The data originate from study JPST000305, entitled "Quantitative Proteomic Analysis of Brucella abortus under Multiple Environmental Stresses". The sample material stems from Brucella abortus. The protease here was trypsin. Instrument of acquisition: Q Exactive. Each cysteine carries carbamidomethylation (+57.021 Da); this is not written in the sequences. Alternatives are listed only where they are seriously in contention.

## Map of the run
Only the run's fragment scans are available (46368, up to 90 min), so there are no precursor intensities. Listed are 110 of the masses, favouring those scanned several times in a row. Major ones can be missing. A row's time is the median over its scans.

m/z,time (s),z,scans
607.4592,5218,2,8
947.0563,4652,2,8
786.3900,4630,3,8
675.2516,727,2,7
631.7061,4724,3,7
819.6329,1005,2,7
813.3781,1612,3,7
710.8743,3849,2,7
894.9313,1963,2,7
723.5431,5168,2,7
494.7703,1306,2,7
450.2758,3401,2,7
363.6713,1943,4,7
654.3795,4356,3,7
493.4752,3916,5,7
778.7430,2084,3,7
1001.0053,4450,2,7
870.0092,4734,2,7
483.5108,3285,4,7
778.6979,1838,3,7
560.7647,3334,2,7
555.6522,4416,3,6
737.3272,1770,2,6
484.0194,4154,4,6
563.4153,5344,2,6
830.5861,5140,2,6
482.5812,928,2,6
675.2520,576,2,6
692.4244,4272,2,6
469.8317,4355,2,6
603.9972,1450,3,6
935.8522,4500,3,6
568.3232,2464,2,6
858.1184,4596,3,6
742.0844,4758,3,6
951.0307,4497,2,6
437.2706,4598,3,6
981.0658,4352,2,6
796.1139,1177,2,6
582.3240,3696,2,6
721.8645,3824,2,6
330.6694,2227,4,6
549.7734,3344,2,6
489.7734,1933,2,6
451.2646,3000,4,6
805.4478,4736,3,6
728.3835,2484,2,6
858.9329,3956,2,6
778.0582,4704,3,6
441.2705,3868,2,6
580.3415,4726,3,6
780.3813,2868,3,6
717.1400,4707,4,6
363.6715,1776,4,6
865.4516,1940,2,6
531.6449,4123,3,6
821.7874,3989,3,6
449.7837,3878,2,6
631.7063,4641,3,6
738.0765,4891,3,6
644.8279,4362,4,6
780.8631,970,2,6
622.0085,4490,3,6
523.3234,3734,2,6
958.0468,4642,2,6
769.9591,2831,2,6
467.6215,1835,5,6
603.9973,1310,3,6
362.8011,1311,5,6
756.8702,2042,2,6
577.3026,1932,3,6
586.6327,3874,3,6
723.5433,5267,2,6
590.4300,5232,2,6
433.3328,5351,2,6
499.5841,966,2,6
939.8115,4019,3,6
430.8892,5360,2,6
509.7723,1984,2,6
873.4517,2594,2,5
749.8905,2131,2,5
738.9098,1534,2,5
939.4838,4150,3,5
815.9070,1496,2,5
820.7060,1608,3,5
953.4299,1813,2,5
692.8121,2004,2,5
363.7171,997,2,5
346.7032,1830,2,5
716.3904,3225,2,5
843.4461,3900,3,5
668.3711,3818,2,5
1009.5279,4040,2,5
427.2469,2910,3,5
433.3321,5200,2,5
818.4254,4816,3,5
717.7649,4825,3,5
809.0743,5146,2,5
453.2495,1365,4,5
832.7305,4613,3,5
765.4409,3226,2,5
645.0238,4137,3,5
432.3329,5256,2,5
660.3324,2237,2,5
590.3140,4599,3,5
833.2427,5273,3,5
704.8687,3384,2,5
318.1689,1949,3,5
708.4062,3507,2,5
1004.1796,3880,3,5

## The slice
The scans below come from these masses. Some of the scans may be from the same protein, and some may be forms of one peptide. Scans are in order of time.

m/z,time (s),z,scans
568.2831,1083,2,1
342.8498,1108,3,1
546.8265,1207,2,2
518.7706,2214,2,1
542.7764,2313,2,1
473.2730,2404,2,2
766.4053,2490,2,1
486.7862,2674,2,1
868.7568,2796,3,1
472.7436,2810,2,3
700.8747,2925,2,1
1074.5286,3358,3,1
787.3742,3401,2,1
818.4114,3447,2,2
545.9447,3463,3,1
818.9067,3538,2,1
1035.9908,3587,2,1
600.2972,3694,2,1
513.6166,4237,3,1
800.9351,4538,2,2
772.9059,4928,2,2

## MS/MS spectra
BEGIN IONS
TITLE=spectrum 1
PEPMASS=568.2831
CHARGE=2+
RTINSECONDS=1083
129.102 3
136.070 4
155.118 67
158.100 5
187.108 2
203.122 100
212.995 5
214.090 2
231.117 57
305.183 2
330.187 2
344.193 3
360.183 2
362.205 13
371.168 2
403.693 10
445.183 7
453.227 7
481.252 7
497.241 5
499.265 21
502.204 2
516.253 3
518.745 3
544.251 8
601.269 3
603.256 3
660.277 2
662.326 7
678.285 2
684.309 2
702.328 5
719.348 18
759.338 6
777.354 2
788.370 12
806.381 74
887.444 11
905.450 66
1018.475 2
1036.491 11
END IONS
Annotated peaks:
- y3, 305.183
- y4, 362.205
- y5, 499.265
- y6, 662.326
- y7, 719.348
- y7^2, 360.183
- y8, 806.381
- y8^2, 403.693
- y9, 905.450
- y9^2, 453.227
- y10, 1036.491
- y10^2, 518.745
- b2, 231.117
- b3, 330.187
- y1-18, 129.102
- y2-17, 187.108
- y4-18, 344.193
- y5-18, 481.252
- y7-17, 702.328
- y8-18, 788.370
- y9-18, 887.444
- y10-18, 1018.475
- a2, 203.122
- int. SGYH, 445.183
Possible identities: {"VMVSGYHGTGK": "99%"}
Protein: Cobaltochelatase subunit CobS (BruAb1_1997, Q57AN5)

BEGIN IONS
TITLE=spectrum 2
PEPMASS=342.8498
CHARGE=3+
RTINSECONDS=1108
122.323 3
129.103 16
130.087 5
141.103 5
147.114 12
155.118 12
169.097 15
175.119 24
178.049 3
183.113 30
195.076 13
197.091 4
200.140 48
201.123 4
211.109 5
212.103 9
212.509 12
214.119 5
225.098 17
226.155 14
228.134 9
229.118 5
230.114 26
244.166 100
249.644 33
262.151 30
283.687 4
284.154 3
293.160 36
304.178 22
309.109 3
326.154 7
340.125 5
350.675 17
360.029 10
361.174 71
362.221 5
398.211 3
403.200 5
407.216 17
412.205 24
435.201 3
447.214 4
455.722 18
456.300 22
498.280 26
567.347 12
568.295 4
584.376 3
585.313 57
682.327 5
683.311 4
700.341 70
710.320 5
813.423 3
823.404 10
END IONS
Annotated peaks:
- y1, 175.119
- y2, 262.151
- y4, 498.280
- y4^2, 249.644
- y5, 585.313
- y5^2, 293.160
- y6, 700.341
- y6^2, 350.675
- y7, 813.423
- y7^2, 407.216
- b2, 214.119
- y5-18^2, 284.154
- y6-18, 682.327
- y6-17, 683.311
- y7-18^2, 398.211
- y8-17^2, 455.722
- b2-17, 197.091
- int. DSH, 340.125
Possible identities: {"VNLDSHVSR": "99%"}
Protein: Cobaltochelatase subunit CobS (BruAb1_1997, Q57AN5)

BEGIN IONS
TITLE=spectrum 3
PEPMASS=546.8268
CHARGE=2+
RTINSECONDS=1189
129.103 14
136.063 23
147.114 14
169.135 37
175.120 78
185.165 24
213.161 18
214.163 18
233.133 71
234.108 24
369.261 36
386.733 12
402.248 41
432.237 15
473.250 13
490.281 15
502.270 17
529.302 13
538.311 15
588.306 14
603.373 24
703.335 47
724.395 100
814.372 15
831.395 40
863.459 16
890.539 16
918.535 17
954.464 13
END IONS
Annotated peaks:
- y1, 175.120
- y4, 490.281
- y6, 724.395
- b2, 213.161
- b3, 369.261
- b5, 603.373
- b8, 918.535
- y4-17, 473.250
- y7-17, 863.459
- y7-17^2, 432.237
- a2, 185.165
- a8, 890.539
- precursor-17^2, 538.311
Possible identities: {"VIRPHPAFR": "98%"}
Protein: Cobaltochelatase subunit CobS (BruAb1_1997, Q57AN5)

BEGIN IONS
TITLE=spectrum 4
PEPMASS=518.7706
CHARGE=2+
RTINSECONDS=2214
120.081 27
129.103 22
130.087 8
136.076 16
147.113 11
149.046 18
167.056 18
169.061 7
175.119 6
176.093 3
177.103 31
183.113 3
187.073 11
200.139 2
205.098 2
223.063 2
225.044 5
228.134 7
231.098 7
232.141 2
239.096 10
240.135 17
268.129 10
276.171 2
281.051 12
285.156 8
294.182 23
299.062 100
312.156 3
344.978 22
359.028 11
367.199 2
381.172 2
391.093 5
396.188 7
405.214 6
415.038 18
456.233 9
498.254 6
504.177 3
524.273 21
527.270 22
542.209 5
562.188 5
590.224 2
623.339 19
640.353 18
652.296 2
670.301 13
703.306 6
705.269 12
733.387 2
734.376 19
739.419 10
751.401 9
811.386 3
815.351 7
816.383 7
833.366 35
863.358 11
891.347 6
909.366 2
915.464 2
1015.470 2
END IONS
Annotated peaks:
- y1, 147.113
- y2, 294.182
- y4, 524.273
- y5, 623.339
- y6, 751.401
- b2, 187.073
- y1-18, 129.103
- y1-17, 130.087
- y2-18, 276.171
- y3-18, 405.214
- y6-18, 733.387
- y6-17, 734.376
- y6-18^2, 367.199
- b2-18, 169.061
- b3-18, 268.129
- b4-18, 396.188
- int. GVQ, 285.156
- Imm-F, 120.081
Possible identities: {"EGVQVTEFK": "99%"}
Protein: Cobaltochelatase subunit CobS (BruAb1_1997, Q57AN5)

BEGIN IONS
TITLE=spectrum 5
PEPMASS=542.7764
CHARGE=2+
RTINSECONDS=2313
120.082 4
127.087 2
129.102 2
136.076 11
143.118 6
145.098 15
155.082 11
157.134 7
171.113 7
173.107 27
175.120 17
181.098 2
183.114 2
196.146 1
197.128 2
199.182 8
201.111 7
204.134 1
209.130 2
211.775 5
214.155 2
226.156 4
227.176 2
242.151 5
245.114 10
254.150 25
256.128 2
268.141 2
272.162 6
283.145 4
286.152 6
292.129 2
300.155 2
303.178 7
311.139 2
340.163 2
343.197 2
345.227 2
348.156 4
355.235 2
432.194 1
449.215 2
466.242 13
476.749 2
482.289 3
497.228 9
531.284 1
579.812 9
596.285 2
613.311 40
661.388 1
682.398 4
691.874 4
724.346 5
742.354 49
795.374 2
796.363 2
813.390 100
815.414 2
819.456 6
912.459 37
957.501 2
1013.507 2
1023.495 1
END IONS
Annotated peaks:
- y1, 175.120
- y2, 303.178
- y3, 466.242
- y4, 613.311
- y5, 742.354
- y6, 813.390
- y7, 912.459
- y8, 1013.507
- b3, 272.162
- b4, 343.197
- y2-17, 286.152
- y3-17, 449.215
- y4-17, 596.285
- y5-18, 724.346
- y6-18, 795.374
- y6-17, 796.363
- b2-18, 155.082
- b3-18, 254.150
- a2, 145.098
- int. VA-28, 143.118
- int. VA, 171.113
- int. FY-28, 283.145
- int. YQ, 292.129
- int. VAE, 300.155
- int. FY, 311.139
- int. AEF, 348.156
- Imm-F, 120.082
- Imm-Y, 136.076
Possible identities: {"ATVAEFYQR": "99%"}
Protein: Cobaltochelatase subunit CobS (BruAb1_1997, Q57AN5)

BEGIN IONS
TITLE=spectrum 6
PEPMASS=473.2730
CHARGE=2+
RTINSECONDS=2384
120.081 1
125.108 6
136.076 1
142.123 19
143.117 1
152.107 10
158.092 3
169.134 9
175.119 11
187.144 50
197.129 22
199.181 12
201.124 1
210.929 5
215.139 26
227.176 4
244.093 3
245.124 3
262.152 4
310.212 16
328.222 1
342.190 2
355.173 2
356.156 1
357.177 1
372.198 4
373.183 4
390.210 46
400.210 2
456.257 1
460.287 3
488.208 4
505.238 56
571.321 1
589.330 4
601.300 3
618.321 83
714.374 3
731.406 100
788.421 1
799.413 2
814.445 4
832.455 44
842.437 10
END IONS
Annotated peaks:
- y1, 175.119
- y2, 262.152
- y3, 390.210
- y4, 505.238
- y5, 618.321
- y6, 731.406
- y7, 832.455
- b2, 215.139
- b3, 328.222
- y1-17, 158.092
- y2-17, 245.124
- y3-18, 372.198
- y3-17, 373.183
- y4-17, 488.208
- y5-17, 601.300
- y6-17, 714.374
- y7-18, 814.445
- b2-18, 197.129
- b3-18, 310.212
- a2, 187.144
- int. LL-28, 199.181
- int. LL, 227.176
- int. DQ, 244.093
- int. LDQ, 357.177
Possible identities: {"LTLLDQSR": "99%"}
Protein: Cobaltochelatase subunit CobS (BruAb1_1997, Q57AN5)

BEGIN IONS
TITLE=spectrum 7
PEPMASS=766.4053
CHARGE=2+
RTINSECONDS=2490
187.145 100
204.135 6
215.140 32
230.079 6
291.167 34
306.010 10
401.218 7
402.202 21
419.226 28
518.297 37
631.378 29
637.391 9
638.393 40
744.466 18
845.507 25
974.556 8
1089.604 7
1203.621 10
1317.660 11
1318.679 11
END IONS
Annotated peaks:
- y2, 204.135
- y3, 291.167
- y4, 419.226
- y5, 518.297
- y6, 631.378
- y7, 744.466
- y8, 845.507
- y9, 974.556
- y11, 1203.621
- y12, 1317.660
- b2, 215.140
- y4-18, 401.218
- y4-17, 402.202
- a2, 187.145
- int. ND, 230.079
Possible identities: {"TLNDNETLLVQSGK": "99%"}
Protein: Urocanate hydratase (hutU, Q579F0)

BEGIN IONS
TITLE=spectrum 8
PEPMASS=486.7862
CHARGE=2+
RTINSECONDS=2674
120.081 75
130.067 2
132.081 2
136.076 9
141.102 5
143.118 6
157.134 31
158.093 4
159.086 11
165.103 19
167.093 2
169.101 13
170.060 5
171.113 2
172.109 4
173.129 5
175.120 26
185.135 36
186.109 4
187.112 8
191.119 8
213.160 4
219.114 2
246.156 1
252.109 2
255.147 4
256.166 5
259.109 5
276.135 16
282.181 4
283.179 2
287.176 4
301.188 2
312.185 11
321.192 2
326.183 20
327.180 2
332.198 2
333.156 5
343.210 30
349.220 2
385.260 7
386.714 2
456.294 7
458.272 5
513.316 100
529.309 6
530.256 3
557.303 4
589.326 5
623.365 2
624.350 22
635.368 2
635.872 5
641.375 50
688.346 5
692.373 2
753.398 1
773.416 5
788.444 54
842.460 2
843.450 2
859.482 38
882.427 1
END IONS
Annotated peaks:
- y1, 175.120
- y2, 246.156
- y3, 343.210
- y4, 456.294
- y5, 513.316
- y6, 641.375
- y6^2, 321.192
- y7, 788.444
- y8, 859.482
- b3, 332.198
- y1-17, 158.093
- y3-17, 326.183
- y6-17, 624.350
- y8-17, 842.460
- a2, 157.134
- int. GL-28, 143.118
- int. GL, 171.113
- int. AF-28, 191.119
- int. AF, 219.114
- int. FQ, 276.135
- int. LPA, 282.181
- int. FQG, 333.156
- Imm-F, 120.081
Possible identities: {"IAFQGLPAR": "99%"}
Protein: Urocanate hydratase (hutU, Q579F0)

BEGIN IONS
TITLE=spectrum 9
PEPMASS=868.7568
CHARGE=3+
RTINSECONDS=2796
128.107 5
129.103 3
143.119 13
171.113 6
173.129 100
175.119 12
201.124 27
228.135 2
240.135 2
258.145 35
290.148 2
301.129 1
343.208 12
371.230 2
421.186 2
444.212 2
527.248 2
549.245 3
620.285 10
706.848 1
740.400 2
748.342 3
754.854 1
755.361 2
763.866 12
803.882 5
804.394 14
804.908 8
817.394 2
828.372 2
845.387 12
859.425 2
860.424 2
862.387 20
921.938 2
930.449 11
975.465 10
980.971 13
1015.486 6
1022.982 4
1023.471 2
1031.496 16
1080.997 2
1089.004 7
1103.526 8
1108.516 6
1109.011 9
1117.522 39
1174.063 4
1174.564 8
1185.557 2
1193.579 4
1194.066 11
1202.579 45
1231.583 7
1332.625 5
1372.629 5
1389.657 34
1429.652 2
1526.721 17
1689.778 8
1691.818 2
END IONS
Annotated peaks:
- y1, 175.119
- y2, 290.148
- y3, 421.186
- y4, 549.245
- y5, 620.285
- y6, 748.342
- y7, 862.387
- y8, 975.465
- y9, 1103.526
- y10, 1231.583
- y11, 1332.625
- y12, 1389.657
- y13, 1526.721
- y13^2, 763.866
- y14, 1689.778
- y14^2, 845.387
- y16^2, 930.449
- y17^2, 980.971
- y18^2, 1031.496
- y19^2, 1089.004
- y20^2, 1117.522
- y21^2, 1174.063
- y22^2, 1202.579
- b2, 201.124
- b3, 258.145
- b4, 371.230
- y12-17, 1372.629
- y13-18^2, 754.854
- y13-17^2, 755.361
- y16-17^2, 921.938
- y18-17^2, 1022.982
- y20-18^2, 1108.516
- y20-17^2, 1109.011
- y22-18^2, 1193.579
- y22-17^2, 1194.066
- b3-18, 240.135
- a2, 173.129
- int. GL-28, 143.119
- int. GL, 171.113
- int. IN, 228.135
- int. YH, 301.129
- y21^2 13C, 1174.564
Possible identities: {"TVGLGDTTGLYHGTQQINQAQMDR": "99%"}
Protein: Cobaltochelatase subunit CobS (BruAb1_1997, Q57AN5)

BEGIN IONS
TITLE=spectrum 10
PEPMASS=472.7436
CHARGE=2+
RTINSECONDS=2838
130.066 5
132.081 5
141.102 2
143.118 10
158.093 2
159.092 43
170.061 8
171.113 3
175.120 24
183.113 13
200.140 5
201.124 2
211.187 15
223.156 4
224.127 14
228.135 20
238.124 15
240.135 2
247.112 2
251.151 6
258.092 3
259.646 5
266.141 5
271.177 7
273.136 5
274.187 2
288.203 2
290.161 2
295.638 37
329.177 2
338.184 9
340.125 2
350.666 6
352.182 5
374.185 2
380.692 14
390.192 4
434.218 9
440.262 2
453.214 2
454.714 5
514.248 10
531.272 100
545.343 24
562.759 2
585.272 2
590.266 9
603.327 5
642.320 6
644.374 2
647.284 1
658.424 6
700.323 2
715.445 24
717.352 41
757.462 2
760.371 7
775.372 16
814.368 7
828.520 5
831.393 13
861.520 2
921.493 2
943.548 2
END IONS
Annotated peaks:
- y1, 175.120
- y2, 274.187
- y3, 434.218
- y4, 531.272
- y4^2, 266.141
- y5, 717.352
- y6, 831.393
- b2, 228.135
- y1-17, 158.093
- y4-17, 514.248
- y5-17, 700.323
- y5-17^2, 350.666
- y6-17, 814.368
- a2, 200.140
- int. PC, 258.092
- Imm-W, 159.092
Possible identities: {"LNWPCVR": "99%"}
Protein: Cobaltochelatase subunit CobS (BruAb1_1997, Q57AN5)
Probably co-isolated: HLSHDLGLASVLR (3+, m/z 473.27): b2 251.151, y2 288.203, b3 338.184, y5 545.343, b5 590.266, y6 658.424, y7 715.445, b7 760.371

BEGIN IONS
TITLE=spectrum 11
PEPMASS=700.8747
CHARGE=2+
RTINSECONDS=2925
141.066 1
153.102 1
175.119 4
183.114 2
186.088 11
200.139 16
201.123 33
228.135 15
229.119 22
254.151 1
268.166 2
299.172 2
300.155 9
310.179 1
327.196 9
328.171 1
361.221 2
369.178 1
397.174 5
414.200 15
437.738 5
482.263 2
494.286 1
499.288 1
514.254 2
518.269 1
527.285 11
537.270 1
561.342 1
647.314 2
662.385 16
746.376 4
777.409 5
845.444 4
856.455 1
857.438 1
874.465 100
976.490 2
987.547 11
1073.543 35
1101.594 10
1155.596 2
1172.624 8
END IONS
Annotated peaks:
- y1, 175.119
- y3, 361.221
- y5, 561.342
- y6, 662.385
- y7, 777.409
- y8, 874.465
- y8^2, 437.738
- y9, 987.547
- y10, 1101.594
- y11, 1172.624
- b2, 229.119
- b3, 300.155
- b4, 414.200
- b5, 527.285
- y8-18, 856.455
- y8-17, 857.438
- y11-17, 1155.596
- b4-17, 397.174
- a2, 201.123
- a5, 499.288
- int. AN, 186.088
- int. NL-28, 200.139
- int. NL, 228.135
- int. IAN, 299.172
- int. PDTTV, 514.254
Possible identities: {"DIANLPDTTVSVR": "99%"}
Protein: Cobaltochelatase subunit CobS (BruAb1_1997, Q57AN5)

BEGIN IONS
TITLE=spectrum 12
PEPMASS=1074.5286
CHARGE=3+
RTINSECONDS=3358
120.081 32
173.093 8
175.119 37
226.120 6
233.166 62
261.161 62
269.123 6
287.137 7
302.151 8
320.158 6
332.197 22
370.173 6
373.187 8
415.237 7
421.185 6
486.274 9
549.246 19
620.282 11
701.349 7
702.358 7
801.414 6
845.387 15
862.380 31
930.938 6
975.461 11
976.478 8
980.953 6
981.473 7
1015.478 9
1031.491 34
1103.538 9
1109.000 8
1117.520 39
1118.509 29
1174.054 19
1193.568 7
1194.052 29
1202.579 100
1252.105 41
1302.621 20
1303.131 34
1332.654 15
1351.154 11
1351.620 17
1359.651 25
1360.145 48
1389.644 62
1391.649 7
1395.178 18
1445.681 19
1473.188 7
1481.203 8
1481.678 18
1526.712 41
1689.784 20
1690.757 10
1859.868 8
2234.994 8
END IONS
Compared with scan 9, this peptide measures about 617.32 Da heavier. The peaks in common include scan 9's y13, y14, y14^2, y17^2, y18^2, y20^2, y21^2 and y22^2.
Annotated peaks:
- y1, 175.119
- y3, 421.185
- y4, 549.246
- y5, 620.282
- y7, 862.380
- y8, 975.461
- y9, 1103.538
- y11, 1332.654
- y12, 1389.644
- y13, 1526.712
- y14, 1689.784
- y14^2, 845.387
- y16, 1859.868
- y17^2, 980.953
- y18^2, 1031.491
- y20^2, 1117.520
- y21^2, 1174.054
- y22^2, 1202.579
- y23^2, 1252.105
- y24^2, 1302.621
- y25^2, 1359.651
- y26^2, 1395.178
- y27^2, 1445.681
- y28^2, 1481.203
- b2, 261.161
- b3, 332.197
- y20-17^2, 1109.000
- y22-18^2, 1193.568
- y22-17^2, 1194.052
- y25-17^2, 1351.154
- b4-18, 415.237
- b5-18, 486.274
- b7-18, 701.349
- b7-17, 702.358
- b8-17, 801.414
- a2, 233.166
- int. AT, 173.093
- int. TAN-18, 269.123
- int. TAN, 287.137
- int. FAT-18, 302.151
- int. FAT, 320.158
- Imm-F, 120.081
- y24^2 13C, 1303.131
- y25^2 13C, 1360.145
Possible identities: {"LFATANTVGLGDTTGLYHGTQQINQAQMDR": "99%"}
Protein: Cobaltochelatase subunit CobS (BruAb1_1997, Q57AN5)

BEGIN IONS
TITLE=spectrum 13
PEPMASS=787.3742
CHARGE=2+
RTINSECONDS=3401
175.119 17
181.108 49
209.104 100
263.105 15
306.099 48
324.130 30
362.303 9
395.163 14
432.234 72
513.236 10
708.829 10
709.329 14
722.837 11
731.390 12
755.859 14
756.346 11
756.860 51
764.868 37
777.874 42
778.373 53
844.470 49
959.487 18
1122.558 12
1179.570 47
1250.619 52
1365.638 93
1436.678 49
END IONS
Annotated peaks:
- y1, 175.119
- y3, 432.234
- y6, 731.390
- y7, 844.470
- y8, 959.487
- y9, 1122.558
- y10, 1179.570
- y11, 1250.619
- y12, 1365.638
- y13, 1436.678
- b2, 209.104
- b3, 324.130
- b4, 395.163
- a2, 181.108
- precursor-18^2, 778.373
Possible identities: {"HADAGYDIALDWAR": "99%"}
Protein: Urocanate hydratase (hutU, Q579F0)

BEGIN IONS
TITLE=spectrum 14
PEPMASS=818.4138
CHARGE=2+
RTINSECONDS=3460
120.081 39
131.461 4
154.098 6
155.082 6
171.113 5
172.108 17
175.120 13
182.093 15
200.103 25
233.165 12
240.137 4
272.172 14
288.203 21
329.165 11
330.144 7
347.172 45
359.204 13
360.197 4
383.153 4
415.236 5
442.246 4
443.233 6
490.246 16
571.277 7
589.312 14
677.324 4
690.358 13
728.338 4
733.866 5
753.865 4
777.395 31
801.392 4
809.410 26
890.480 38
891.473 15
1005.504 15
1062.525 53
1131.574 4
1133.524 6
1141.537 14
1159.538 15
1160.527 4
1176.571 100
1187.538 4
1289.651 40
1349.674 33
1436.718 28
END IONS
Annotated peaks:
- y1, 175.120
- y2, 272.172
- y3, 359.204
- y4, 490.246
- y5, 589.312
- y6, 690.358
- y7, 777.395
- y8, 890.480
- y9, 1005.504
- y10, 1062.525
- y11, 1176.571
- y12, 1289.651
- y13, 1436.718
- b2, 200.103
- b3, 347.172
- y11-17, 1159.538
- b2-18, 182.093
- b3-18, 329.165
- b3-17, 330.144
- b4-18, 442.246
- b4-17, 443.233
- b7-18, 728.338
- a2, 172.108
- precursor-18^2, 809.410
- Imm-F, 120.081
Possible identities: {"QAFINGDLSTVMSPR": "99%"}
Protein: Cobaltochelatase subunit CobS (BruAb1_1997, Q57AN5)

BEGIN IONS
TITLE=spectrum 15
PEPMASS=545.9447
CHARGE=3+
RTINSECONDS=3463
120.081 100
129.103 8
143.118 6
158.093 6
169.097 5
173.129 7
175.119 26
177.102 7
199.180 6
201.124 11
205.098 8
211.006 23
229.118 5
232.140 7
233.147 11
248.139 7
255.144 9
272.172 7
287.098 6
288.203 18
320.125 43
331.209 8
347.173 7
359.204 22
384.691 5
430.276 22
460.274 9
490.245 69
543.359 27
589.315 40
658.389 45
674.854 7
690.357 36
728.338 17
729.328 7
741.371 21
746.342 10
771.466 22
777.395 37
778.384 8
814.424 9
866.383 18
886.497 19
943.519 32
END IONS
Same neutral mass as scan 14, in a different charge state and at about the same time. Recurring here: that scan's b3, y1, y2, y3, y4, y5, y6 and y7.
Annotated peaks:
- y1, 175.119
- y2, 272.172
- y3, 359.204
- y4, 490.245
- y5, 589.315
- y6, 690.357
- y7, 777.395
- b3, 347.173
- b7, 746.342
- y1-17, 158.093
- y2-17, 255.144
- b7-18, 728.338
- b7-17, 729.328
- int. LS-28, 173.129
- int. LS, 201.124
- int. DL, 229.118
- int. NGD, 287.098
- Imm-F, 120.081
Possible identities: {"QAFINGDLSTVMSPR": "99%"}
Protein: Cobaltochelatase subunit CobS (BruAb1_1997, Q57AN5)

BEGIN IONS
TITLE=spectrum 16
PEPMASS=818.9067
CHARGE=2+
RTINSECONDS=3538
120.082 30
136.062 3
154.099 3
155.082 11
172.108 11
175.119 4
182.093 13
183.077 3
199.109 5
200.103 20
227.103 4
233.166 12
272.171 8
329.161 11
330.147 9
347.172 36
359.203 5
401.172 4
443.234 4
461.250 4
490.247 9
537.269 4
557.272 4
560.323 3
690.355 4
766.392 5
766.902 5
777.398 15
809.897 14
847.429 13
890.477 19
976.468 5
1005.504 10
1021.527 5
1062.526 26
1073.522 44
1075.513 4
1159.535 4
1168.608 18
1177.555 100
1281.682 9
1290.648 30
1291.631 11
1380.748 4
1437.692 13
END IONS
Relative to scan 14, this peptide measures about 0.99 Da heavier. The peaks in common include that scan's y2, y3, y4, y6, y7, y8, y9 and y10. Moved by the same mass: that scan's y11 to 1177.555, y12 to 1290.648, y13 to 1437.692.
Annotated peaks:
- y1, 175.119
- y2, 272.171
- y3, 359.203
- y4, 490.247
- y6, 690.355
- y7, 777.398
- y8, 890.477
- y9, 1005.504
- y10, 1062.526
- y11, 1177.555
- y12, 1290.648
- y13, 1437.692
- b2, 200.103
- b3, 347.172
- y11-18, 1159.535
- b2-18, 182.093
- b2-17, 183.077
- b3-18, 329.161
- b3-17, 330.147
- b4-17, 443.234
- b5-18, 557.272
- a2, 172.108
- precursor-18^2, 809.897
- Imm-F, 120.082
Possible identities: {"QAFIN[Deamidated]GDLSTVMSPR": "99%"}
Protein: Cobaltochelatase subunit CobS (BruAb1_1997, Q57AN5)

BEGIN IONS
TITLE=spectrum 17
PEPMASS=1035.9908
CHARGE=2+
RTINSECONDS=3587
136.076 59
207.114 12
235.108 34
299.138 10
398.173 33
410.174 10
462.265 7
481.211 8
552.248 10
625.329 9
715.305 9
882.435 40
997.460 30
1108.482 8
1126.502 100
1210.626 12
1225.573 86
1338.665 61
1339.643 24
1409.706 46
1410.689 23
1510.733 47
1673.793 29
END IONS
Annotated peaks: nothing assigned
Possible identities: no reliable match

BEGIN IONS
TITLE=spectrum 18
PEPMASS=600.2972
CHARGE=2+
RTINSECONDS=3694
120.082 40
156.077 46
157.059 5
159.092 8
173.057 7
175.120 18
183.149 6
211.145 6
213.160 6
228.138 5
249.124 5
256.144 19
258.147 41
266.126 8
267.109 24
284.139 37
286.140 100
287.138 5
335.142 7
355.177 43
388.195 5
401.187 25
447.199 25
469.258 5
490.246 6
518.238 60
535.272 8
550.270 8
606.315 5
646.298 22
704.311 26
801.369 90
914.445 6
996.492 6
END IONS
Annotated peaks:
- y1, 156.077
- y2, 284.139
- y3, 447.199
- y4, 518.238
- y5, 704.311
- y6, 801.369
- y6^2, 401.187
- y7, 914.445
- b2, 173.057
- b3, 286.140
- y2-18, 266.126
- y2-17, 267.109
- a3, 258.147
- int. LP-28, 183.149
- int. LP, 211.145
- int. PWA, 355.177
- int. PWAYQ, 646.298
- Imm-W, 159.092
Possible identities: {"DGILPWAYQH": "99%"}
Protein: Cobaltochelatase subunit CobS (BruAb1_1997, Q57AN5)

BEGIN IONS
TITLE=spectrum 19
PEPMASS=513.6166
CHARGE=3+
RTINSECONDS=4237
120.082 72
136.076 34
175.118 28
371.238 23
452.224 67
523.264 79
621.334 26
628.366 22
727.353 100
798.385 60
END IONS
Annotated peaks:
- y1, 175.118
- y3, 452.224
- y4, 523.264
- y6, 727.353
- y7, 798.385
- b6, 628.366
- Imm-F, 120.082
- Imm-Y, 136.076
Possible identities: {"QTTLAILAGFAYNR": "90%"}
Protein: Cobaltochelatase subunit CobS (BruAb1_1997, Q57AN5)

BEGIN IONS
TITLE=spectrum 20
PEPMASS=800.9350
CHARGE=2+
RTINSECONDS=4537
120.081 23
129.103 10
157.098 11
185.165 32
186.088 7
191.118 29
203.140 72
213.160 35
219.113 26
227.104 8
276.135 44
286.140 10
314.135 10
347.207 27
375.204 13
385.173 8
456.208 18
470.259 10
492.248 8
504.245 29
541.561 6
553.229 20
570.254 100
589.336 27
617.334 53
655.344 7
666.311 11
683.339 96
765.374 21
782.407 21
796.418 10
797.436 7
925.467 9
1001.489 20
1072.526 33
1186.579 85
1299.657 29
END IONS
Annotated peaks:
- y2, 203.140
- b2, 219.113
- b3, 276.135
- b4, 375.204
- b5, 504.245
- b6, 617.334
- b10, 1001.489
- b11, 1072.526
- b12, 1186.579
- b13, 1299.657
- a2, 191.118
- a4, 347.207
- a6, 589.336
- int. GV-28, 129.103
- int. GV, 157.098
- int. IV-28, 185.165
- int. AN, 186.088
- int. IV, 213.160
- int. PE, 227.104
- int. GVE, 286.140
- int. PES, 314.135
- int. PESA, 385.173
- int. PESAA, 456.208
- int. PESAAN, 570.254
- Imm-F, 120.081
Possible identities: {"AFGVELPESAANIVLA": "99%"}
Protein: Cobaltochelatase subunit CobS (BruAb1_1997, Q57AN5)

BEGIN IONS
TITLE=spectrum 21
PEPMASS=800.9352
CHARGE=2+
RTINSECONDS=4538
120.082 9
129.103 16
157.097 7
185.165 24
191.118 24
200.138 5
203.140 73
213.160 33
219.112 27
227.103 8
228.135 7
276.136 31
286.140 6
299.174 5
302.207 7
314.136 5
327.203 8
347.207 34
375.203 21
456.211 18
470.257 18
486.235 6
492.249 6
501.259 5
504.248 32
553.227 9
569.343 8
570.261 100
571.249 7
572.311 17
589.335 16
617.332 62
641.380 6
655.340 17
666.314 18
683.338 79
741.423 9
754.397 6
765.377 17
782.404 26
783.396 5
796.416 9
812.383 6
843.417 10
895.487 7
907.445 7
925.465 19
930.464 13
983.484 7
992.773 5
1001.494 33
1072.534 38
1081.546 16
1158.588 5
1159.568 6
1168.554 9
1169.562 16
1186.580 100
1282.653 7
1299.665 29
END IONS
Same precursor as scan 20 and at about the same time. Shared peaks include that scan's b4, b5, b6, b10, b11, b12, b13 and y2.
Annotated peaks:
- y2, 203.140
- y3, 302.207
- b2, 219.112
- b3, 276.136
- b4, 375.203
- b5, 504.248
- b6, 617.332
- b9, 930.464
- b10, 1001.494
- b11, 1072.534
- b12, 1186.580
- b13, 1299.665
- y8-17, 741.423
- b5-18, 486.235
- b10-18, 983.484
- b12-18, 1168.554
- b12-17, 1169.562
- a2, 191.118
- a4, 347.207
- a6, 589.335
- a12, 1158.588
- int. GV-28, 129.103
- int. GV, 157.097
- int. IV-28, 185.165
- int. NI-28, 200.138
- int. IV, 213.160
- int. PE, 227.103
- int. NI, 228.135
- int. GVE, 286.140
- int. ANI, 299.174
- int. PES, 314.136
- int. NIV, 327.203
- int. PESAA, 456.211
- Imm-F, 120.082
Possible identities: {"AFGVELPESAANIVLA": "99%"}
Protein: Cobaltochelatase subunit CobS (BruAb1_1997, Q57AN5)

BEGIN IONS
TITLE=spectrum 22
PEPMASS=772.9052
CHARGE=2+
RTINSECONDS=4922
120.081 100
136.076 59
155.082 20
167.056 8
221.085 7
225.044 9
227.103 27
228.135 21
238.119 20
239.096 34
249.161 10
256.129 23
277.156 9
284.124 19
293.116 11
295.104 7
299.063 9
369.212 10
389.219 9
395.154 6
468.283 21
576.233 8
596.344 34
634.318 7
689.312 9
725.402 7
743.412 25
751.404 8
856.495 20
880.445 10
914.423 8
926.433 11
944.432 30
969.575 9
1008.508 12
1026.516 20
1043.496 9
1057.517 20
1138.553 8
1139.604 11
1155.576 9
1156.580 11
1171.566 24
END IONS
Annotated peaks: nothing assigned
Possible identities: not identified

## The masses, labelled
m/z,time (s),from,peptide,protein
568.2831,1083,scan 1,VMVSGYHGTGK,Cobaltochelatase subunit CobS (Q57AN5)
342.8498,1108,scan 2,VNLDSHVSR,Cobaltochelatase subunit CobS (Q57AN5)
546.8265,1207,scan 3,VIRPHPAFR,Cobaltochelatase subunit CobS (Q57AN5)
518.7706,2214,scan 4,EGVQVTEFK,Cobaltochelatase subunit CobS (Q57AN5)
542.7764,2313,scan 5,ATVAEFYQR,Cobaltochelatase subunit CobS (Q57AN5)
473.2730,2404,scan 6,LTLLDQSR,Cobaltochelatase subunit CobS (Q57AN5)
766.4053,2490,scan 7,TLNDNETLLVQSGK,hutU
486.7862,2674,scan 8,IAFQGLPAR,hutU
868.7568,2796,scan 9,TVGLGDTTGLYHGTQQINQAQMDR,Cobaltochelatase subunit CobS (Q57AN5)
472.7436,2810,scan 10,LNWPCVR,Cobaltochelatase subunit CobS (Q57AN5)
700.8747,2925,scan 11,DIANLPDTTVSVR,Cobaltochelatase subunit CobS (Q57AN5)
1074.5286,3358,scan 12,LFATANTVGLGDTTGLYHGTQQINQAQMDR,Cobaltochelatase subunit CobS (Q57AN5)
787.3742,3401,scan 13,HADAGYDIALDWAR,hutU
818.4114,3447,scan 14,QAFINGDLSTVMSPR,Cobaltochelatase subunit CobS (Q57AN5)
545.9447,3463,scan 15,QAFINGDLSTVMSPR,Cobaltochelatase subunit CobS (Q57AN5)
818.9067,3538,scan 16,QAFIN[Deamidated]GDLSTVMSPR,Cobaltochelatase subunit CobS (Q57AN5)
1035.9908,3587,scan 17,unknown,-
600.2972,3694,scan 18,DGILPWAYQH,Cobaltochelatase subunit CobS (Q57AN5)
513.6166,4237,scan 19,QTTLAILAGFAYNR,Cobaltochelatase subunit CobS (Q57AN5)
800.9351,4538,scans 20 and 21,AFGVELPESAANIVLA,Cobaltochelatase subunit CobS (Q57AN5)
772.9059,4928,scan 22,unknown,-

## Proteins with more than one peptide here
- Scans 1, 2, 3, 4, 5, 6, 9, 10, 11, 12, 14, 15, 16, 18, 19, 20 and 21: 14 peptides of Cobaltochelatase subunit CobS (BruAb1_1997, Q57AN5). These scans cover residues 7-19, 52-65, 67-77, 88-103, 116-134, 164-210, 257-271 and 304-328 of its 328 residues.
- Scans 7, 8 and 13: 3 peptides of Urocanate hydratase (hutU, Q579F0). These scans cover residues 73-86, 400-408 and 532-545 of its 557 residues.